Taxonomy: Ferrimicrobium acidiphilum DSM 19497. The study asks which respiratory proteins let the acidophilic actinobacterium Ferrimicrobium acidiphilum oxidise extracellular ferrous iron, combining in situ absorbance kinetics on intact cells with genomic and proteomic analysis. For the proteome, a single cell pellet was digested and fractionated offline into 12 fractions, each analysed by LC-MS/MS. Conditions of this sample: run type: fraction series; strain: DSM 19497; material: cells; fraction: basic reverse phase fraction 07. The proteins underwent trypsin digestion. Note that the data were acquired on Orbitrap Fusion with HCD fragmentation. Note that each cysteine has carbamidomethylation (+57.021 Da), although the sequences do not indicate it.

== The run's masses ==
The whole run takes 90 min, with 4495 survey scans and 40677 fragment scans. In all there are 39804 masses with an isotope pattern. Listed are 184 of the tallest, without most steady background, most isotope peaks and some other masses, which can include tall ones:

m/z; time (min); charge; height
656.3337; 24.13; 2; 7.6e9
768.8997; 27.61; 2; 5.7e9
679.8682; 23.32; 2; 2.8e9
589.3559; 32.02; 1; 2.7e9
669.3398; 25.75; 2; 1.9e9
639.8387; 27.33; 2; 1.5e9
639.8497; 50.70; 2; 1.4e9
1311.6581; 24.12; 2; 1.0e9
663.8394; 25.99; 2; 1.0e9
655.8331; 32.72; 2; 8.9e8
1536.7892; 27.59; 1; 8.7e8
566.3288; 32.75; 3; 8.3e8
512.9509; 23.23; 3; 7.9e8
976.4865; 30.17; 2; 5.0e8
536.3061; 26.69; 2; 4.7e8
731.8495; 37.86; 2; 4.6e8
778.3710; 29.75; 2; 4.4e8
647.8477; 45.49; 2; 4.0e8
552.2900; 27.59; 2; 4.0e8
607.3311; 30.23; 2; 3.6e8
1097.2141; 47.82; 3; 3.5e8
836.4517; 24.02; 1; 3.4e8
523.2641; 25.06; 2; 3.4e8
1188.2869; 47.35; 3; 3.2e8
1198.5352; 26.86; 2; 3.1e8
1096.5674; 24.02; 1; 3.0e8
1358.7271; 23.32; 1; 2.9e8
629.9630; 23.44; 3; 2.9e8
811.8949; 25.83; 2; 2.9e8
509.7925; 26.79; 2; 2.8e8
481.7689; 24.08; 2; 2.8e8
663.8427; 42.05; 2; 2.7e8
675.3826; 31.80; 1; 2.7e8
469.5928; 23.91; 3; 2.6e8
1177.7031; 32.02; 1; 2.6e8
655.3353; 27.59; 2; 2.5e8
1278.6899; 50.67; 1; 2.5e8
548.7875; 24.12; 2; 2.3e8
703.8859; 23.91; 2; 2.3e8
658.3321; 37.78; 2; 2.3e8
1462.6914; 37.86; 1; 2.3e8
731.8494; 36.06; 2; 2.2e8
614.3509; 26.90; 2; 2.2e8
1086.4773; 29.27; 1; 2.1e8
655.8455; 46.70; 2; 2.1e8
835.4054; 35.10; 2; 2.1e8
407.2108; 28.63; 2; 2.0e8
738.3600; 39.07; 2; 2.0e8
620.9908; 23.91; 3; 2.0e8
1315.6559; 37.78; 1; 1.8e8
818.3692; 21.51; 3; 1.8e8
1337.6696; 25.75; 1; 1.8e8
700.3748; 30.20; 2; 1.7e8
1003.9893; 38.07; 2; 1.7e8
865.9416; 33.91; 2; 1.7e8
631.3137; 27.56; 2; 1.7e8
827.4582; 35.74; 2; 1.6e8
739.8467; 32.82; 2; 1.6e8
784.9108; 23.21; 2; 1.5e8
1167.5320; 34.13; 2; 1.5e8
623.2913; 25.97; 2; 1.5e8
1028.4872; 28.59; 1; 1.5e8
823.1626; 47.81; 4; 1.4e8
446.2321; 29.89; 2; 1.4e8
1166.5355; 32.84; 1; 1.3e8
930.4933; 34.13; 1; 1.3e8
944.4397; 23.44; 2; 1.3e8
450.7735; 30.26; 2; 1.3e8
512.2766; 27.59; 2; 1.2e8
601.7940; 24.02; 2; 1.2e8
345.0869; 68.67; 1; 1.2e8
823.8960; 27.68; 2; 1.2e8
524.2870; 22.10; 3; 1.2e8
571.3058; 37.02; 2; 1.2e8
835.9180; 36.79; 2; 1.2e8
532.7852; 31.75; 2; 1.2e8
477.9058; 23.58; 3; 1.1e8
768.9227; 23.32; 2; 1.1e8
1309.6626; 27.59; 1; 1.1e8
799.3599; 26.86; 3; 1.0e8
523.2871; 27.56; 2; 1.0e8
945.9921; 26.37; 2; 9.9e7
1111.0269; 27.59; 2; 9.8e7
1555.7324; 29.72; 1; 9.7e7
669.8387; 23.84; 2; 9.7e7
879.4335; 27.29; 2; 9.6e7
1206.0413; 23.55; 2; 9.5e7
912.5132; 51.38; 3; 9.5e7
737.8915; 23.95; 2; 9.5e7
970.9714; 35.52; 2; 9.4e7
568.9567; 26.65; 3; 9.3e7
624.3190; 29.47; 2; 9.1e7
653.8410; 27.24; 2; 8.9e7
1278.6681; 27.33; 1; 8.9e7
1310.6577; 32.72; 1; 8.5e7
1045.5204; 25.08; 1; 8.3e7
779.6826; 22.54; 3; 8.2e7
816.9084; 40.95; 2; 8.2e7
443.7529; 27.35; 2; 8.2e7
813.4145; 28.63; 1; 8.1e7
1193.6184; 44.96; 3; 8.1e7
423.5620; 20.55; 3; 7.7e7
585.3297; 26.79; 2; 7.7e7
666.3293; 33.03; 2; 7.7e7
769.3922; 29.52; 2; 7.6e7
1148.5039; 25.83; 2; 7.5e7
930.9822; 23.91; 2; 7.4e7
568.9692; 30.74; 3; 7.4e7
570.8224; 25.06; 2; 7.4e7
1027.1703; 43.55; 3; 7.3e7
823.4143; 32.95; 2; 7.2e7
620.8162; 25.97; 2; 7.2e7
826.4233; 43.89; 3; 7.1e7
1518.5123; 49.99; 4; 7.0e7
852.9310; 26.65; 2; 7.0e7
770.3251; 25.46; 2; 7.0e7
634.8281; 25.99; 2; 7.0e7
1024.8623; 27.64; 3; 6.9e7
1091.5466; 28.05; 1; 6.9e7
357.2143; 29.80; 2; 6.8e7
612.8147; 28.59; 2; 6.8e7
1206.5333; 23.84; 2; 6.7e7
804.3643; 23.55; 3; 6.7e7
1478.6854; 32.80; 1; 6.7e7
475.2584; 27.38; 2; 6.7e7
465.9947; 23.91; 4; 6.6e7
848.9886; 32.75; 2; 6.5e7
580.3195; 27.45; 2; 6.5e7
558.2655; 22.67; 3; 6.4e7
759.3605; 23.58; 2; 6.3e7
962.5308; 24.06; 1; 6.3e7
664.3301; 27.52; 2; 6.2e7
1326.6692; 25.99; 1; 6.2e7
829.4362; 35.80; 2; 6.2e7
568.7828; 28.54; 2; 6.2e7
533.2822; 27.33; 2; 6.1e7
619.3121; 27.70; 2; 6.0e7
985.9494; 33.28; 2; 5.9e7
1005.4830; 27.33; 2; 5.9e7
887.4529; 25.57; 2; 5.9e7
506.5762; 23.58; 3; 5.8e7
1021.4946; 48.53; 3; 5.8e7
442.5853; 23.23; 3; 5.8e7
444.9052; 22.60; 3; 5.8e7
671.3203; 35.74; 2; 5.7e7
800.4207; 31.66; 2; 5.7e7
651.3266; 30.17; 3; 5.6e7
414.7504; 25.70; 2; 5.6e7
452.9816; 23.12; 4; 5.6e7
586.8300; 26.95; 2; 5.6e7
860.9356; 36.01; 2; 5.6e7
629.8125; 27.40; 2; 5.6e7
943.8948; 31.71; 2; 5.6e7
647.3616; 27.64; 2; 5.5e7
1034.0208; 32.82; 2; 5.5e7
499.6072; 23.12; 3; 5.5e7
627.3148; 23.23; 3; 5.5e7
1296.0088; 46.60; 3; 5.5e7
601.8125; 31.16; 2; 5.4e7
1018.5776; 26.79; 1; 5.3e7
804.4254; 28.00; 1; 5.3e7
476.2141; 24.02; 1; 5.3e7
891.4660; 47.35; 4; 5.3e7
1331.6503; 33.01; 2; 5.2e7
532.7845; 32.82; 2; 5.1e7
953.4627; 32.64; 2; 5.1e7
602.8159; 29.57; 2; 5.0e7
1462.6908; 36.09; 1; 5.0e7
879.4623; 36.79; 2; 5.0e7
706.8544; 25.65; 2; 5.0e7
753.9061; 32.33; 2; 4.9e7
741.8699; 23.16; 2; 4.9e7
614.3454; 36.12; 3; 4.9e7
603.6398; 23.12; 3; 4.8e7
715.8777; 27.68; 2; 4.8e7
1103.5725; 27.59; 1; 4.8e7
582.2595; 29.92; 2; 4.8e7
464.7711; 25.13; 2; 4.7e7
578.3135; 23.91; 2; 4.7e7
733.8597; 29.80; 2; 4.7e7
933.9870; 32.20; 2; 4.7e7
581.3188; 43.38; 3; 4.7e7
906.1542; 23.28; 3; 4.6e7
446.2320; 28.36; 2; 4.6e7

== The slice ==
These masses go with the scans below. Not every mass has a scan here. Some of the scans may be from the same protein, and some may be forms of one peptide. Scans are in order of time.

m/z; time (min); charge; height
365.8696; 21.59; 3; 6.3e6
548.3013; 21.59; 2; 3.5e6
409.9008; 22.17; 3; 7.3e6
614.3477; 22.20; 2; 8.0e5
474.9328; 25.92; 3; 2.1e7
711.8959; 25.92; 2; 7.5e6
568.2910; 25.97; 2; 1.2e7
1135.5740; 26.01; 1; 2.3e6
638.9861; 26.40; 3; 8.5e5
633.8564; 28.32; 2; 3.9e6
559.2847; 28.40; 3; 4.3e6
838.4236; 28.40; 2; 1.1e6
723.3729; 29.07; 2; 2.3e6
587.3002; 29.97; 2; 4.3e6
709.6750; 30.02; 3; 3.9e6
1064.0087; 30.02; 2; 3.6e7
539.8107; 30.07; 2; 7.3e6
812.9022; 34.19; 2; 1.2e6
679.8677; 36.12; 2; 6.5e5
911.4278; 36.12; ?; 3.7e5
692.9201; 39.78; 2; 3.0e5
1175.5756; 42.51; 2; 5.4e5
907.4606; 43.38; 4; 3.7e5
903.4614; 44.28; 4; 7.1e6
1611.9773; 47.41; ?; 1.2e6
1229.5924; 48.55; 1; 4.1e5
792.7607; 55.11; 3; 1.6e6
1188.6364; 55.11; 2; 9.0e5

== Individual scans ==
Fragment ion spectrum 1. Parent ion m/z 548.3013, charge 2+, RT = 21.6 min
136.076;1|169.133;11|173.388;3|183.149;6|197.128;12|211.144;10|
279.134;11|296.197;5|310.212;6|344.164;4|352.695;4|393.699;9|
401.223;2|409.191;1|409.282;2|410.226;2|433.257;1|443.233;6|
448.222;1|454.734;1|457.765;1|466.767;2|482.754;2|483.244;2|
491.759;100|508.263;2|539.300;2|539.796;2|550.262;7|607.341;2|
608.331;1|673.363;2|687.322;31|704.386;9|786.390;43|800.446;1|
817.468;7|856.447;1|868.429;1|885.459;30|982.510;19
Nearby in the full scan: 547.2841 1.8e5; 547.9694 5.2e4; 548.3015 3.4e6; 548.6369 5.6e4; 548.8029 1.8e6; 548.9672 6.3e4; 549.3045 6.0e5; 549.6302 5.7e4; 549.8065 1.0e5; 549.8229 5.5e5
Interpretation: IPVVHRDPY
Match confidence: 99%
Protein: Cytochrome c oxidase subunit 1 (ctaD2, A0A0D8FS82)
Explained peaks:
136.08,Imm-Y
169.13,int. PV-28
183.15,a2
197.13,int. PV
211.14,b2
279.13,y2
296.20,int. PVV
310.21,b3
344.16,y5^2
393.70,y6^2
409.28,b4
433.26,int. PVVH
443.23,y7^2
457.77,b8^2
482.75,y8-18^2
483.24,y8-17^2
491.76,y8^2
508.26,int. VHRD
539.30,p-18^2
550.26,y4
687.32,y5
704.39,int. PVVHRD
786.39,y6
800.45,b7-17
817.47,b7
868.43,y7-17
885.46,y7
982.51,y8

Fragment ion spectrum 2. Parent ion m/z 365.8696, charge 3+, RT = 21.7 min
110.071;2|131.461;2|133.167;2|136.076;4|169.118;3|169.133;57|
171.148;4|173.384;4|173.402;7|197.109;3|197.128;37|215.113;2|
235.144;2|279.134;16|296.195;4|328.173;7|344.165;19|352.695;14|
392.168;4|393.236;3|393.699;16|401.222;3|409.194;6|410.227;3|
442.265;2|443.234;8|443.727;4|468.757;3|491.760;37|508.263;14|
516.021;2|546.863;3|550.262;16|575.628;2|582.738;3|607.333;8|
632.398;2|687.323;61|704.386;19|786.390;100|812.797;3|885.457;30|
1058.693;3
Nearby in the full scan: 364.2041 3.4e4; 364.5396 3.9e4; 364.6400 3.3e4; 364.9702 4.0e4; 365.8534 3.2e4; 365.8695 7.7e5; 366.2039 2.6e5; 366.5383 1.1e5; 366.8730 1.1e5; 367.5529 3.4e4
Same neutral mass as scan 1, at another charge and at about the same time. Shared peaks include that scan's y4, y5, y5^2, y6, y6^2, y7, y7^2 and y8^2.
Interpretation: IPVVHRDPY
Match confidence: 99%
Protein: Cytochrome c oxidase subunit 1 (ctaD2, A0A0D8FS82)
Explained peaks:
110.07,Imm-H
136.08,Imm-Y
169.13,int. PV-28
197.13,int. PV
279.13,y2
296.20,int. PVV
328.17,y8^3
344.17,y5^2
393.24,int. VHR
393.70,y6^2
409.19,int. HRD
443.23,y7^2
491.76,y8^2
508.26,int. VHRD
550.26,y4
687.32,y5
704.39,int. PVVHRD
786.39,y6
885.46,y7

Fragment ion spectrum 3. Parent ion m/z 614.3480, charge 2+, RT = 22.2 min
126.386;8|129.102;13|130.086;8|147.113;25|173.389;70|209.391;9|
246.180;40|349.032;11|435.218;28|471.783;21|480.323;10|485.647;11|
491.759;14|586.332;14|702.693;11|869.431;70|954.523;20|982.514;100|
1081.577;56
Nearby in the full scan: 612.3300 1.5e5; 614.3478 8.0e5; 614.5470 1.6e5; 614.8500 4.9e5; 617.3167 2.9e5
Interpretation: LGDRPACVIVK
Match confidence: 90%
Protein: Bifunctional purine biosynthesis protein PurH (purH, A0A0D8FSY9)
Explained peaks:
129.10,y1-18
130.09,y1-17
147.11,y1
246.18,y2
435.22,b8^2
471.78,y8^2
491.76,b9^2
869.43,b8
954.52,a9
982.51,b9
1081.58,b10

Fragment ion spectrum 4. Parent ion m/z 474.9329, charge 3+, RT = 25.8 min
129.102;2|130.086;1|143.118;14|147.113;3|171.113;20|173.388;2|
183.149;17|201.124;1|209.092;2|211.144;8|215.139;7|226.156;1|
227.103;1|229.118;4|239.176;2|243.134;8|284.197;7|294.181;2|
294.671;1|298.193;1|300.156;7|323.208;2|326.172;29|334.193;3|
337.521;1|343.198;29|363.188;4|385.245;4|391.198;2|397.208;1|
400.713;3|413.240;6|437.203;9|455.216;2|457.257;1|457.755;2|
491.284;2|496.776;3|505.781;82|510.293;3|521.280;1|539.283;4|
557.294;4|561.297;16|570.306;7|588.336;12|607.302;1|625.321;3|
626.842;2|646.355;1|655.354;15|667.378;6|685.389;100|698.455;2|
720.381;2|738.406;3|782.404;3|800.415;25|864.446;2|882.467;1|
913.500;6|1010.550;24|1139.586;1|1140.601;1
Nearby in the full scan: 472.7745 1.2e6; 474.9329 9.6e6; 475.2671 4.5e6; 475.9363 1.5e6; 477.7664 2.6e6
Interpretation: LGLEPIDPPKSEK
Match confidence: 99%
Protein: Cytochrome c oxidase subunit 1 (ctaD2, A0A0D8FS82)
Explained peaks:
129.10,y1-18
130.09,y1-17
143.12,a2
147.11,y1
171.11,b2
183.15,int. PI-28
201.12,int. ID-28
209.09,int. EP-18
211.14,int. PI
215.14,int. LE-28
226.16,int. PK
227.10,int. EP
229.12,int. ID
243.13,int. LE
284.20,b3
294.67,y5^2
300.16,int. GLE
323.21,int. PPK
326.17,int. PID
334.19,y6-18^2
343.20,y6^2
363.19,y3
385.25,a4
397.21,int. GLEP
400.71,y7^2
413.24,b4
455.22,int. EPID
457.26,y8^2
491.28,y4
496.78,y9-18^2
505.78,y9^2
510.29,b5
539.28,int. PPKSE
561.30,y10-18^2
570.31,y10^2
588.34,y5
626.84,y11^2
646.36,y12-18^2
655.35,y12^2
667.38,y6-18
685.39,y6
738.41,b7
782.40,y7-18
800.42,y7
913.50,y8
1010.55,y9
1139.59,y10

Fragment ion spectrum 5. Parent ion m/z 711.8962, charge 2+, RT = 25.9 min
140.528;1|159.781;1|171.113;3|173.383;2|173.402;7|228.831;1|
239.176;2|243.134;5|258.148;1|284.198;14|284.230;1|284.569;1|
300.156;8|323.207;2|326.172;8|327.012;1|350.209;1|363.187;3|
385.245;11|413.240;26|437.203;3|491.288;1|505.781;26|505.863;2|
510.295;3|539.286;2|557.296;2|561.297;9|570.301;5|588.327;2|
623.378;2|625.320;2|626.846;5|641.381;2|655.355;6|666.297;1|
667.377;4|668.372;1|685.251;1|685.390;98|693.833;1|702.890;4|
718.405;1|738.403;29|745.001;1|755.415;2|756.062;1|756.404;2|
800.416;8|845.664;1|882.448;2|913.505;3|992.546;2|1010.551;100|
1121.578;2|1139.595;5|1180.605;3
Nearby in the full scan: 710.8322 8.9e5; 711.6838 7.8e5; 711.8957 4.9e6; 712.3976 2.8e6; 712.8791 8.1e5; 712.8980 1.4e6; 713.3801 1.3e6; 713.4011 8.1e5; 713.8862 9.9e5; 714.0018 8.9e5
Same neutral mass as scan 4, at another charge and at about the same time. Recurring here: that scan's y7, y8, y9, y9^2, y10, y10^2, y11^2 and y12^2.
Interpretation: LGLEPIDPPKSEK
Match confidence: 99%
Protein: Cytochrome c oxidase subunit 1 (ctaD2, A0A0D8FS82)
Explained peaks:
171.11,b2
243.13,int. LE
258.15,y2-18
284.20,b3
300.16,int. GLE
323.21,int. PPK
326.17,int. PID
363.19,y3
385.25,a4
413.24,b4
491.29,y4
505.78,y9^2
510.30,b5
539.29,int. PPKSE
561.30,y10-18^2
570.30,y10^2
623.38,b6
626.85,y11^2
655.36,y12^2
667.38,y6-18
685.39,y6
702.89,p-18^2
738.40,b7
800.42,y7
913.51,y8
992.55,y9-18
1010.55,y9
1121.58,y10-18
1139.60,y10

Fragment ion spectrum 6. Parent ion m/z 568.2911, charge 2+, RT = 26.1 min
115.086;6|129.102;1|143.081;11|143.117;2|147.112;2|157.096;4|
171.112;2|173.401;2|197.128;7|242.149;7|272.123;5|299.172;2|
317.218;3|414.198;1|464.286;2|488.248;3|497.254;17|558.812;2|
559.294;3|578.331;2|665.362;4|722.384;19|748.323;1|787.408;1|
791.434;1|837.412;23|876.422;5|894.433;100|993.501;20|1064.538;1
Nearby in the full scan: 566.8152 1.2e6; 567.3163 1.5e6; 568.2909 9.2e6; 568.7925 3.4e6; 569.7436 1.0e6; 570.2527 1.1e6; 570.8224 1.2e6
Interpretation: AAVGDGSNFGLK
Match confidence: 99%
Protein: Glucose-1-phosphate thymidylyltransferase (rmlA, A0A0D8FY68)
Explained peaks:
115.09,a2
129.10,y1-18
143.08,b2
143.12,int. AV-28
147.11,y1
157.10,int. VG
171.11,int. AV
242.15,b3
272.12,int. VGD
299.17,b4
317.22,y3
414.20,b5
464.29,y4
488.25,y10-18^2
497.25,y10^2
578.33,y5
665.36,y6
722.38,y7
837.41,y8
876.42,y9-18
894.43,y9
993.50,y10
1064.54,y11

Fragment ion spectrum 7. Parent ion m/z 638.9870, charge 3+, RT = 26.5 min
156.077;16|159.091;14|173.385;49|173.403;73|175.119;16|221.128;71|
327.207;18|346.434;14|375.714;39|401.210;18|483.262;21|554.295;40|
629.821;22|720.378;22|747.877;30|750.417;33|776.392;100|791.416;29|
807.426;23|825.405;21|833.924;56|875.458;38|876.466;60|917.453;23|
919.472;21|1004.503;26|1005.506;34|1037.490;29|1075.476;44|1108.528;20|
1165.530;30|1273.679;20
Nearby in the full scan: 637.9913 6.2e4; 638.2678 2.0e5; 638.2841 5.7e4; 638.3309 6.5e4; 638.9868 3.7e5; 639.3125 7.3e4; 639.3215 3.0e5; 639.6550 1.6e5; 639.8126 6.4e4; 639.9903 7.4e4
Interpretation: TFATPHGGGGPGAGPVAVVEH
Match confidence: 90%
Protein: glycine dehydrogenase (aminomethyl-transferring) (gcvPB, A0A0D8FXH1)
Explained peaks:
156.08,y1
221.13,a2
375.71,y7^2
483.26,y4
554.30,y5
747.88,y17^2
750.42,y7
807.43,y8
833.92,y19^2
1037.49,b12
1108.53,b13
1165.53,b14

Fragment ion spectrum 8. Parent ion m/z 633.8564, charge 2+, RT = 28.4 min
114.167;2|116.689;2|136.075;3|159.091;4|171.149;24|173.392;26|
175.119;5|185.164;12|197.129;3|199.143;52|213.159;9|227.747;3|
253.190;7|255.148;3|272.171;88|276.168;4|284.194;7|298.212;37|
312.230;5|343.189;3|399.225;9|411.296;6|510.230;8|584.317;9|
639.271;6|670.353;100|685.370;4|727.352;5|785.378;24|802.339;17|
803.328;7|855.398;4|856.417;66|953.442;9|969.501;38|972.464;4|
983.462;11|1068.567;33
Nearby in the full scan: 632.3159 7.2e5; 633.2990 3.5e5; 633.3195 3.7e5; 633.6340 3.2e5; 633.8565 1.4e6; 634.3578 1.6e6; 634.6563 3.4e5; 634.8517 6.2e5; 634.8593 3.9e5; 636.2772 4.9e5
Interpretation: VVVIADPSVDPR
Match confidence: 99%
Protein: Histidinol dehydrogenase (hisD, A0A0D8FRQ7)
Explained peaks:
171.15,a2
175.12,y1
185.16,int. VI-28
199.14,b2
213.16,int. VI
255.15,y2-17
272.17,y2
284.19,int. VIA
298.21,b3
312.23,int. VVI
399.23,int. VIAD
411.30,b4
584.32,y11^2
670.35,y6
785.38,y7
856.42,y8
969.50,y9
1068.57,y10

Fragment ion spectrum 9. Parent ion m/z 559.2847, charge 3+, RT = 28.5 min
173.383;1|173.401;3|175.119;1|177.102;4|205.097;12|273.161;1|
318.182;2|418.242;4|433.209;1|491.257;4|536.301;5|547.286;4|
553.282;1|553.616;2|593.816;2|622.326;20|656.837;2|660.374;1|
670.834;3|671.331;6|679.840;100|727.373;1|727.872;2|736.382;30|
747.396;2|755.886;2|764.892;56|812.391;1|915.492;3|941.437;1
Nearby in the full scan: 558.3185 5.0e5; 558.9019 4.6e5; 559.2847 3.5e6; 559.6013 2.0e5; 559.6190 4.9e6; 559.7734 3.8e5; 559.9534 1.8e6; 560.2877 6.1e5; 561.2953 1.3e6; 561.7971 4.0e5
Interpretation: FGLN[+0.9840]GDRPASLEATAR
Match confidence: 99%
Protein: RNA polymerase sigma factor SigA (sigA, A0A0D8FTL8)
Explained peaks:
175.12,y1
177.10,a2
205.10,b2
318.18,b3
418.24,y4
433.21,b4
491.26,y14^3
536.30,y10^2
547.29,y5
553.28,p-18^3
553.62,p-17^3
593.82,y11^2
622.33,y12^2
660.37,y6
670.83,y13-18^2
671.33,y13-17^2
679.84,y13^2
727.37,y14-18^2
727.87,y14-17^2
736.38,y14^2
747.40,y7
755.89,y15-18^2
764.89,y15^2
915.49,y9

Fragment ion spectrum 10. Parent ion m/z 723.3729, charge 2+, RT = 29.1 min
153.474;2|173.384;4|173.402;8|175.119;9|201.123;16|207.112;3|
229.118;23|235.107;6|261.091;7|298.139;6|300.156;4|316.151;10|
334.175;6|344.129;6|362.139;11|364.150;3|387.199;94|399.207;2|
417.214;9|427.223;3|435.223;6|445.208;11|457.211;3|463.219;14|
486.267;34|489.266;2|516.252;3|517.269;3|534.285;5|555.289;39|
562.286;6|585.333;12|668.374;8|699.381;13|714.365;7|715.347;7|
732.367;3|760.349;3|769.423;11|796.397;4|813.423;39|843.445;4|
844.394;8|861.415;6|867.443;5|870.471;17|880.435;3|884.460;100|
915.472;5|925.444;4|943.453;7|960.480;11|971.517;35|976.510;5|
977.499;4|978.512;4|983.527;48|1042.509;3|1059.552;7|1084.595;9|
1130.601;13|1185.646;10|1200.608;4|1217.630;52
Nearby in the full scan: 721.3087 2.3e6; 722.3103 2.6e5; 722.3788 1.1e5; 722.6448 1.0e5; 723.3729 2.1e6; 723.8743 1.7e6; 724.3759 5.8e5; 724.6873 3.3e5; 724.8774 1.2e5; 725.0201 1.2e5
Interpretation: VESFVANNVVPDR
Match confidence: 99%
Protein: Succinyl-diaminopimelate desuccinylase (dapE1, A0A0D8FVS3)
Explained peaks:
175.12,y1
201.12,a2
207.11,int. SF-28
229.12,b2
235.11,int. SF
298.14,b3-18
316.15,b3
334.18,int. SFV
364.15,int. ESF
387.20,y3
435.22,a4
445.21,b4-18
463.22,b4
486.27,y4
562.29,b5
585.33,y5
699.38,y6
714.37,p-18^2
796.40,y7-17
813.42,y7
844.39,b8-17
861.42,b8
884.46,y8
943.45,b9-17
960.48,b9
983.53,y9
1059.55,b10
1130.60,y10
1200.61,y11-17
1217.63,y11

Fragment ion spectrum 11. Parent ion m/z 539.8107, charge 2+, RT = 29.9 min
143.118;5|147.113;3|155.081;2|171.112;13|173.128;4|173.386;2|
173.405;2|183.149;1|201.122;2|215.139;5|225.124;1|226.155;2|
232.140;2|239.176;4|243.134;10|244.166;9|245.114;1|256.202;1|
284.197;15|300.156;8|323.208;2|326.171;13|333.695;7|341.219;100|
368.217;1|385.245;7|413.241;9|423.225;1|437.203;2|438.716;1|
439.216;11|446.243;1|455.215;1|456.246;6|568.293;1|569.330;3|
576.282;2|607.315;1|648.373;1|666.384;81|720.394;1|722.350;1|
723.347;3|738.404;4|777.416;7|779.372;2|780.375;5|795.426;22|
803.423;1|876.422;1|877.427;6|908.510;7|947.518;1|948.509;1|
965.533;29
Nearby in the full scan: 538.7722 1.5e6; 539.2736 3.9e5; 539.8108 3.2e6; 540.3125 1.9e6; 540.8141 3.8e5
Against scan 4, the neutral mass is about 344.17 Da lighter. Shared peaks include that scan's b2, b3, b4, b7 and y1. Moved by the same mass: scan 4's y5 to 244.17 (y2 here), y6 to 341.22 (y3 here), y7 to 456.25 (y4 here), y8 to 569.33 (y5 here), y9 to 666.38 (y6 here).
Interpretation: LGLEPIDPPK
Match confidence: 99%
Protein: Cytochrome c oxidase subunit 1 (ctaD2, A0A0D8FS82)
Explained peaks:
143.12,a2
147.11,y1
171.11,b2
215.14,int. LE-28
225.12,int. LE-18
226.16,y2-18
243.13,int. LE
244.17,y2
256.20,a3
284.20,b3
300.16,int. GLE
323.21,y3-18
326.17,int. PID
333.70,y6^2
341.22,y3
385.25,a4
413.24,b4
423.23,int. PIDP
439.22,y4-17
446.24,y8-17^2
455.22,int. EPID
456.25,y4
569.33,y5
648.37,y6-18
666.38,y6
720.39,b7-18
738.40,b7
777.42,y7-18
795.43,y7
908.51,y8
947.52,y9-18
948.51,y9-17
965.53,y9

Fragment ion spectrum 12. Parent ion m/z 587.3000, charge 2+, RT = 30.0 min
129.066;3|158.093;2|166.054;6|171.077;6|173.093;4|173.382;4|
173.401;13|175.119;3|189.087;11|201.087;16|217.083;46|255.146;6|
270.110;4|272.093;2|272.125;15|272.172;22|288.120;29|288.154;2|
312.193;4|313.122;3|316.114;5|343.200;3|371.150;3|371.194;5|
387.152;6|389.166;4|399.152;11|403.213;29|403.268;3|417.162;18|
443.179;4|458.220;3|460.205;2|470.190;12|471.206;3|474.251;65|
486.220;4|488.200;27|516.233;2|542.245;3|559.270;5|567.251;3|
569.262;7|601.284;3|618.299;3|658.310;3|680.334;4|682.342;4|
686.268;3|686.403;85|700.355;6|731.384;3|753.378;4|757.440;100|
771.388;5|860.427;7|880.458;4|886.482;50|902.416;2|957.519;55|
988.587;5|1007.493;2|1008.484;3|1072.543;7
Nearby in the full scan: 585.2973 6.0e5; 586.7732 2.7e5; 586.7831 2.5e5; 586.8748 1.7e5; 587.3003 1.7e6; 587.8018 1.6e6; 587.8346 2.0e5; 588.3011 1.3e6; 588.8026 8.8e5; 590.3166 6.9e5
Interpretation: TDAEAVLAMPR
Match confidence: 99%
Protein: glycine dehydrogenase (aminomethyl-transferring) (gcvPB, A0A0D8FXH1)
Explained peaks:
158.09,y1-17
173.09,int. AE-28
175.12,y1
189.09,a2
201.09,int. AE
217.08,b2
255.15,y2-17
270.11,b3-18
272.13,int. AEA
272.17,y2
288.12,b3
316.11,int. DAE
371.19,int. AEAV
387.15,int. DAEA
389.17,a4
399.15,b4-18
403.21,y3
417.16,b4
460.21,a5
470.19,b5-18
474.25,y4
488.20,b5
569.26,b6-18
682.34,b7-18
686.40,y6
700.36,b7
753.38,b8-18
757.44,y7
771.39,b8
886.48,y8
957.52,y9
1072.54,y10

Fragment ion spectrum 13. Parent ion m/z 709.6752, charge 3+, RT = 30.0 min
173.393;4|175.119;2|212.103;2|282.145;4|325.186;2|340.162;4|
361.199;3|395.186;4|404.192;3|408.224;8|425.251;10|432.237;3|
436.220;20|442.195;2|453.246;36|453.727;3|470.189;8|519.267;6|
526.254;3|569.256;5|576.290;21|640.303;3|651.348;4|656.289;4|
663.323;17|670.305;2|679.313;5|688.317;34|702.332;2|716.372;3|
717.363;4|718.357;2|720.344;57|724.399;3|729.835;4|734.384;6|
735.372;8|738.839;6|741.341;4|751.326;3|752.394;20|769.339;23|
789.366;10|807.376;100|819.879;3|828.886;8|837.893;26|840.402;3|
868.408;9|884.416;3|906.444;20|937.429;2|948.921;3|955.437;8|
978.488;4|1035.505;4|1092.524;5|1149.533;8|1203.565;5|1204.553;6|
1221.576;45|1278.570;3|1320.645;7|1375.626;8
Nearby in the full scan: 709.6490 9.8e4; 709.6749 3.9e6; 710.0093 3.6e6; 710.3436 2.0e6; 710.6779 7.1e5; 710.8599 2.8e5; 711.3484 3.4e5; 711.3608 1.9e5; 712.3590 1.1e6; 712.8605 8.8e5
Interpretation: AGPNLPTTPEGGEVSGSGSAWR
Match confidence: 99%
Protein: Oligopeptide transport system permease protein OppC (oppC2, A0A0D8FYW6)
Explained peaks:
175.12,y1
212.10,int. PN
325.19,int. PNL
340.16,b4
361.20,y2
395.19,y8-18^2
404.19,y8^2
425.25,a5
432.24,y3
436.22,b5-17
453.25,b5
453.73,y9^2
470.19,int. PEGGE
519.27,y4
526.25,int. PTTPE
569.26,int. PEGGEV
576.29,y5
651.35,b7
663.32,y6
679.31,y14-18^2
688.32,y14^2
702.33,y7-18
720.34,y7
724.40,a8
729.84,y15-18^2
734.38,b8-18
735.37,b8-17
738.84,y15^2
752.39,b8
789.37,y16^2
807.38,y8
828.89,y17-18^2
837.89,y17^2
906.44,y9
978.49,b10
1035.51,b11
1092.52,b12
1149.53,y12
1203.57,b13-18
1204.55,b13-17
1221.58,b13
1278.57,y13
1320.65,b14
1375.63,y14

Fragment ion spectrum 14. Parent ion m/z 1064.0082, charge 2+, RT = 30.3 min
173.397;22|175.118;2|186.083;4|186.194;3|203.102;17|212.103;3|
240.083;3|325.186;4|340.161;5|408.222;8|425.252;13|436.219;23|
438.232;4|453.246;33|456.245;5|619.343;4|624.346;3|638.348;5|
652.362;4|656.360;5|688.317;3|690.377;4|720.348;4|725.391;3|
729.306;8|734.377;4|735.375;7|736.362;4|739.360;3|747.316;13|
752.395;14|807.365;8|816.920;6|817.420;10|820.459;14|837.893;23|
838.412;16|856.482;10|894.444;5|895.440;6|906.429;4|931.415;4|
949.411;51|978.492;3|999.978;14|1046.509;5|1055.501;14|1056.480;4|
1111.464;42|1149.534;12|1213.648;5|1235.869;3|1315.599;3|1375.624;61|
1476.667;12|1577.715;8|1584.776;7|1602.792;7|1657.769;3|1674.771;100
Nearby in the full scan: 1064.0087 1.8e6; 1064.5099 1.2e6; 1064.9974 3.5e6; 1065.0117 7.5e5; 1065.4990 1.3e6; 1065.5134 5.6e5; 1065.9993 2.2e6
Same neutral mass as scan 13, in a different charge state and at about the same time. The peaks in common include scan 13's y1, y7, y8, y9, y12, y14, y14^2 and y17^2.
Interpretation: AGPNLPTTPEGGEVSGSGSAWR
Match confidence: 99%
Protein: Oligopeptide transport system permease protein OppC (oppC2, A0A0D8FYW6)
Explained peaks:
175.12,y1
203.10,int. TT
212.10,int. PN
325.19,int. PNL
340.16,b4
425.25,a5
436.22,b5-17
453.25,b5
688.32,y14^2
720.35,y7
734.38,b8-18
735.38,b8-17
752.40,b8
807.37,y8
837.89,y17^2
894.44,y18^2
906.43,y9
978.49,b10
999.98,y20^2
1055.50,p-17^2
1149.53,y12
1375.62,y14
1476.67,y15
1577.72,y16
1657.77,y17-17
1674.77,y17

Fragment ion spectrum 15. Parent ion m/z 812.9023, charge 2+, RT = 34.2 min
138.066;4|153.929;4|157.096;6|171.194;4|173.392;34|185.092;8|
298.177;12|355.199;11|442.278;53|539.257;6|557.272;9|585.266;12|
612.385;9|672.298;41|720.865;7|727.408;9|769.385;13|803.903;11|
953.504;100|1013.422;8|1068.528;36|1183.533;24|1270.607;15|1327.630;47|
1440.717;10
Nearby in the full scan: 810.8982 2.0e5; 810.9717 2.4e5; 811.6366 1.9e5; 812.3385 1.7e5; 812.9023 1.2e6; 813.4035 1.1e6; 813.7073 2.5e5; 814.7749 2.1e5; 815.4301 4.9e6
Interpretation: SPLGW[+15.9949]DPEDAVPVAR
Match confidence: 90%
Protein: Enoyl-[acyl-carrier-protein] reductase [NADH] (inhA, A0A0D8FYU6)
Explained peaks:
157.10,a2
185.09,b2
298.18,b3
355.20,b4
442.28,y4
539.26,b5-18
557.27,b5
585.27,int. PLGW[+15.9949]D
612.39,y6
672.30,b6
720.87,y13^2
727.41,y7
769.39,y14^2
803.90,p-18^2
953.50,y9
1013.42,b9
1068.53,y10
1183.53,b11
1270.61,y11
1327.63,y12
1440.72,y13

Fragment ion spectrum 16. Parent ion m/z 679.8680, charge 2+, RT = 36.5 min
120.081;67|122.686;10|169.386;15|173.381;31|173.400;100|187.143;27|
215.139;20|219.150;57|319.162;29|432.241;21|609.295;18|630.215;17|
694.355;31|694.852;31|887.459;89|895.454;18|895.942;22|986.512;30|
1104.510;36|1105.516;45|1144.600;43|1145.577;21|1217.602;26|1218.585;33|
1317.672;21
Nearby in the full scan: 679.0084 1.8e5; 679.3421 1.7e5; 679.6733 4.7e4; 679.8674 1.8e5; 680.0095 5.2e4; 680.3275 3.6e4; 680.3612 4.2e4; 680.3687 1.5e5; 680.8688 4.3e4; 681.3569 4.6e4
Interpretation: unassigned

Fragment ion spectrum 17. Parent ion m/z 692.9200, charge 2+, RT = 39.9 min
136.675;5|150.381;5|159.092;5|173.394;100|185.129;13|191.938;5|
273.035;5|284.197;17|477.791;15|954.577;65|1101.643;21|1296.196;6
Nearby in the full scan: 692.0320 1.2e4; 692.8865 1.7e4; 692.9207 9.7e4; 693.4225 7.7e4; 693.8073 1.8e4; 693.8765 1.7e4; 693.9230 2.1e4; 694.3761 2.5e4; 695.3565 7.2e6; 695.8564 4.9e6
Interpretation: IAVFPGAALTVGIR
Match confidence: 60%
Not ruled out: none of these - 40%
Protein: Bifunctional purine biosynthesis protein PurH (purH, A0A0D8FSY9), if the peptide is right
Explained peaks:
185.13,b2
284.20,b3
477.79,y10^2
954.58,y10
1101.64,y11

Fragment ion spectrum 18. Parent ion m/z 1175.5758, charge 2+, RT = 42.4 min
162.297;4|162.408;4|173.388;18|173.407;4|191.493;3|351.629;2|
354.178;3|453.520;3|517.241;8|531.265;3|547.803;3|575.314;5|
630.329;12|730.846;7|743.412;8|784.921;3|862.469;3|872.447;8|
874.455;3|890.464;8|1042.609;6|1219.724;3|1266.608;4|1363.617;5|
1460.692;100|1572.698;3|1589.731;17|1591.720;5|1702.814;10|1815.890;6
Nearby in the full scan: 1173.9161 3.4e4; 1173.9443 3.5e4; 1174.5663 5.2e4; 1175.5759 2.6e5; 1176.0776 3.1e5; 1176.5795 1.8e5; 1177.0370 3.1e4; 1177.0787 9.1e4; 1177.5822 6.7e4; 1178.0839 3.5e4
Interpretation: SVAGGYLLQ[+0.9840]PPDELETVEEFR
Match confidence: 90%
Protein: Bifunctional purine biosynthesis protein PurH (purH, A0A0D8FSY9)
Explained peaks:
354.18,b5-18
517.24,b6-18
630.33,b7-18
730.85,y12^2
743.41,b8-18
862.47,a9
872.45,b9-18
890.46,b9
1266.61,y10
1363.62,y11
1460.69,y12
1572.70,y13-17
1589.73,y13
1702.81,y14
1815.89,y15

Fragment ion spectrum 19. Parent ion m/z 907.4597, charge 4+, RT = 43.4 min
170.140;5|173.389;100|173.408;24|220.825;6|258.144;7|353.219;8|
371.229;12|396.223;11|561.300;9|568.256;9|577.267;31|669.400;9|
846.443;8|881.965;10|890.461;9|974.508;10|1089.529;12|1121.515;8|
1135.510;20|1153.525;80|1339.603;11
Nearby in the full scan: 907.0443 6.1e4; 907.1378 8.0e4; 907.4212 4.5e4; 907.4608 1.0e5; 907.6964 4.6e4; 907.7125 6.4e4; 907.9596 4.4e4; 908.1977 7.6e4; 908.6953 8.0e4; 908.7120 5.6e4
Interpretation: no peptide assigned

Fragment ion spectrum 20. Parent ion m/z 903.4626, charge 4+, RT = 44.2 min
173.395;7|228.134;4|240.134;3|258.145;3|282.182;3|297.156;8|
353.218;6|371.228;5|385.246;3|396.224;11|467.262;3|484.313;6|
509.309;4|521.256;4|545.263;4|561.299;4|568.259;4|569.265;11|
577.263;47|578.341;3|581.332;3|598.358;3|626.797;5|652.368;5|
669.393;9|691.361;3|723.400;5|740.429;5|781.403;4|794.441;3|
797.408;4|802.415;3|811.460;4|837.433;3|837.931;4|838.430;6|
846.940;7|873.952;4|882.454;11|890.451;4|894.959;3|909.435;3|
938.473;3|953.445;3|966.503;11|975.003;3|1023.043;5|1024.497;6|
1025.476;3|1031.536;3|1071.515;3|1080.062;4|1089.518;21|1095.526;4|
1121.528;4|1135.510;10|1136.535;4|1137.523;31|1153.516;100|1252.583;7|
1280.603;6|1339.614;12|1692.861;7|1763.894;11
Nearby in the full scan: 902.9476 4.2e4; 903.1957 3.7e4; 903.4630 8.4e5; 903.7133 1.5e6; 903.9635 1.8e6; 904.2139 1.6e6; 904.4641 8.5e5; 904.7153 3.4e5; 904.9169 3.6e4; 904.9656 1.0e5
Interpretation: ELAADLGRPPTEDEIAVASN[+0.9840]LSHSQLADVRHAAR
Match confidence: 20%
Not ruled out: ELAADLGRPPTEDEIAVASNLSHSQLADVRHAAR selected as M+1 - 20%; ELAADLGRPPTEDEIAVASNLSHSQ[+0.9840]LADVRHAAR - 15%; none of these - 45%
Either deamidation, or the instrument picked a heavier isotope.
Protein: RNA polymerase sigma factor SigA (sigA, A0A0D8FTL8), if the peptide is right
Explained peaks, assuming the first:
561.30,b11^2
838.43,y15^2

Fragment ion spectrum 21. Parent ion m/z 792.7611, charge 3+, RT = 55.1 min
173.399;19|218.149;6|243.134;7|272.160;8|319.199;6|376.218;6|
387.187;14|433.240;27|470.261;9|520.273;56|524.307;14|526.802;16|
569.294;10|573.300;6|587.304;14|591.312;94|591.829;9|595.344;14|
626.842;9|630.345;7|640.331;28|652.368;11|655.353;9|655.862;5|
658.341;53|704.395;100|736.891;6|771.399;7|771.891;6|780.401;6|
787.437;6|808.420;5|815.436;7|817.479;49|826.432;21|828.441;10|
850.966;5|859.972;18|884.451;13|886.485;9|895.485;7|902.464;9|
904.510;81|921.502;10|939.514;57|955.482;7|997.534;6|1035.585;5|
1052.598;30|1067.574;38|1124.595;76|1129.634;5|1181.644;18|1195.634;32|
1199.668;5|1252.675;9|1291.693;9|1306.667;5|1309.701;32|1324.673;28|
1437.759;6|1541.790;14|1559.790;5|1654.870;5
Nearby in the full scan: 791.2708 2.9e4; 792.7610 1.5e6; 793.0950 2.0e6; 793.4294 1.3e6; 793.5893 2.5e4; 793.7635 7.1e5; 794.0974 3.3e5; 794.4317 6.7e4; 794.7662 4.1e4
Interpretation: TGLDSLAPALIEAGYSLIASGGTAK
Match confidence: 99%
Protein: Bifunctional purine biosynthesis protein PurH (purH, A0A0D8FSY9)
Explained peaks:
218.15,y2
243.13,int. IE
272.16,b3
319.20,y3
376.22,y4
387.19,b4
433.24,y5
520.27,y6
524.31,int. PALIE
569.29,b6-18
573.30,y7-18
587.30,b6
591.31,y7
595.34,int. PALIEA
630.35,a7
640.33,b7-18
658.34,b7
704.40,y8
808.42,b9-18
817.48,y9
826.43,b9
850.97,y18-18^2
859.97,y18^2
895.49,y19^2
904.51,y10
921.50,b10-18
939.51,b10
1052.60,b11
1067.57,y11
1124.60,y12
1181.64,b12
1195.63,y13
1252.68,b13
1291.69,b14-18
1306.67,y14-18
1309.70,b14
1324.67,y14
1437.76,y15
1541.79,b16-18
1559.79,b16
1654.87,b17-18

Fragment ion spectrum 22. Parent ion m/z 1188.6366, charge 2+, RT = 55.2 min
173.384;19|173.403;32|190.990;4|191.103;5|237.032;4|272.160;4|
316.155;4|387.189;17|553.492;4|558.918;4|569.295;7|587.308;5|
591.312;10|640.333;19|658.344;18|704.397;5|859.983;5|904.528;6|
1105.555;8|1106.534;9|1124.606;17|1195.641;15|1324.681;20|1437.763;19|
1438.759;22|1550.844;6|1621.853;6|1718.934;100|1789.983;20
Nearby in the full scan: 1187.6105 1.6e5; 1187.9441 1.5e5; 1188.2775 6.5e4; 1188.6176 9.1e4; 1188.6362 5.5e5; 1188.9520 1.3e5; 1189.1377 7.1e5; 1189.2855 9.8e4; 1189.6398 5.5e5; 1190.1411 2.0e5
The same neutral mass as scan 21, at another charge and at about the same time. Shared peaks include that scan's b7, y7, y8, y12, y13, y14, y15 and y18^2.
Interpretation: TGLDSLAPALIEAGYSLIASGGTAK
Match confidence: 99%
Protein: Bifunctional purine biosynthesis protein PurH (purH, A0A0D8FSY9)
Explained peaks:
272.16,b3
387.19,b4
569.30,b6-18
587.31,b6
591.31,y7
640.33,b7-18
658.34,b7
704.40,y8
859.98,y18^2
1124.61,y12
1195.64,y13
1324.68,y14
1437.76,y15
1438.76,y15 isotope
1550.84,y16
1718.93,y18
1789.98,y19

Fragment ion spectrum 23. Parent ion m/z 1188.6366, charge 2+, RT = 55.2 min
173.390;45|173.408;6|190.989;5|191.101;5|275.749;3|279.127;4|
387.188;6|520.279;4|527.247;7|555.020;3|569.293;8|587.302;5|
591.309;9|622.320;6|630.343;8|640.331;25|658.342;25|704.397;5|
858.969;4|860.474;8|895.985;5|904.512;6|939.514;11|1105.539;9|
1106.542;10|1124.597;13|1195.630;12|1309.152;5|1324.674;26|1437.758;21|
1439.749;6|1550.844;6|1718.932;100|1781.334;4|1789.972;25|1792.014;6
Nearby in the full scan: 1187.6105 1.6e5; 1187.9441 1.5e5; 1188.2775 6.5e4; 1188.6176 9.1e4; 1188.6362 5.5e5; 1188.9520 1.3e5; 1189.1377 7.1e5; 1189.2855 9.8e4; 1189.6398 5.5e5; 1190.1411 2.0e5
The same precursor as scan 22 and at about the same time. Shared peaks include scan 22's y8, y12, y13, y14, y15, y16, y18 and y19.
Interpretation: TGLDSLAPALIEAGYSLIASGGTAK
Match confidence: 99%
Protein: Bifunctional purine biosynthesis protein PurH (purH, A0A0D8FSY9)
Explained peaks:
387.19,b4
520.28,y6
569.29,b6-18
587.30,b6
591.31,y7
630.34,a7
640.33,b7-18
658.34,b7
704.40,y8
904.51,y10
939.51,b10
1124.60,y12
1195.63,y13
1324.67,y14
1437.76,y15
1550.84,y16
1718.93,y18
1789.97,y19

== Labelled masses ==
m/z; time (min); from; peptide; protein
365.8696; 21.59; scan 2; IPVVHRDPY; ctaD2
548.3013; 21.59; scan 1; IPVVHRDPY; ctaD2
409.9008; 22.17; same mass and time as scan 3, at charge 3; LGDRPACVIVK; purH
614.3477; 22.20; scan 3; LGDRPACVIVK; purH
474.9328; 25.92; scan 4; LGLEPIDPPKSEK; ctaD2
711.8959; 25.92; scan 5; LGLEPIDPPKSEK; ctaD2
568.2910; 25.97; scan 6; AAVGDGSNFGLK; rmlA
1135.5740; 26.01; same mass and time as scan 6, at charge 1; AAVGDGSNFGLK; rmlA
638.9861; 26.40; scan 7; TFATPHGGGGPGAGPVAVVEH; gcvPB
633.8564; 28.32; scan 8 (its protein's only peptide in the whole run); VVVIADPSVDPR; hisD (rests on one peptide)
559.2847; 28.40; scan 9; FGLN[+0.9840]GDRPASLEATAR; sigA
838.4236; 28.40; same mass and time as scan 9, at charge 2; FGLN[+0.9840]GDRPASLEATAR; sigA
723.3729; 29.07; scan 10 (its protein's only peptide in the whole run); VESFVANNVVPDR; dapE1 (rests on one peptide)
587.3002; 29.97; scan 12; TDAEAVLAMPR; gcvPB
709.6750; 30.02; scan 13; AGPNLPTTPEGGEVSGSGSAWR; oppC2
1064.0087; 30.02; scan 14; AGPNLPTTPEGGEVSGSGSAWR; oppC2
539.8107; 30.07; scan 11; LGLEPIDPPK; ctaD2
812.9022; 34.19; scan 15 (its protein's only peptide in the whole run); SPLGW[+15.9949]DPEDAVPVAR; inhA (rests on one peptide)
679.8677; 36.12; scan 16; not assigned; -
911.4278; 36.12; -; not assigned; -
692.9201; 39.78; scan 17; IAVFPGAALTVGIR (uncertain); purH, if the peptide is right
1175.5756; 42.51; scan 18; SVAGGYLLQ[+0.9840]PPDELETVEEFR; purH
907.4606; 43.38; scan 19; not assigned; -
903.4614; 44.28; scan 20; ELAADLGRPPTEDEIAVASN[+0.9840]LSHSQLADVRHAAR (only a guess); sigA, if the peptide is right
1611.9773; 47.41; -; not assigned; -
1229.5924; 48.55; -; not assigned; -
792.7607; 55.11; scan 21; TGLDSLAPALIEAGYSLIASGGTAK; purH
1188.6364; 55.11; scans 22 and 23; TGLDSLAPALIEAGYSLIASGGTAK; purH

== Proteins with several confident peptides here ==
- Scans 1, 2, 4, 5 and 11: 3 peptides of Cytochrome c oxidase subunit 1 (ctaD2, A0A0D8FS82). These scans cover residues 97-109 and 613-621 of its 649 residues.
- Scans 3, 18, 21, 22 and 23: 3 peptides of Bifunctional purine biosynthesis protein PurH (purH, A0A0D8FSY9). These scans cover residues 11-35, 249-259 and 351-371 of its 495 residues. Scan 17 may belong here too.
- Scans 7 and 12: 2 peptides of glycine dehydrogenase (aminomethyl-transferring) (gcvPB, A0A0D8FXH1). These scans cover residues 289-309 and 470-480 of its 504 residues.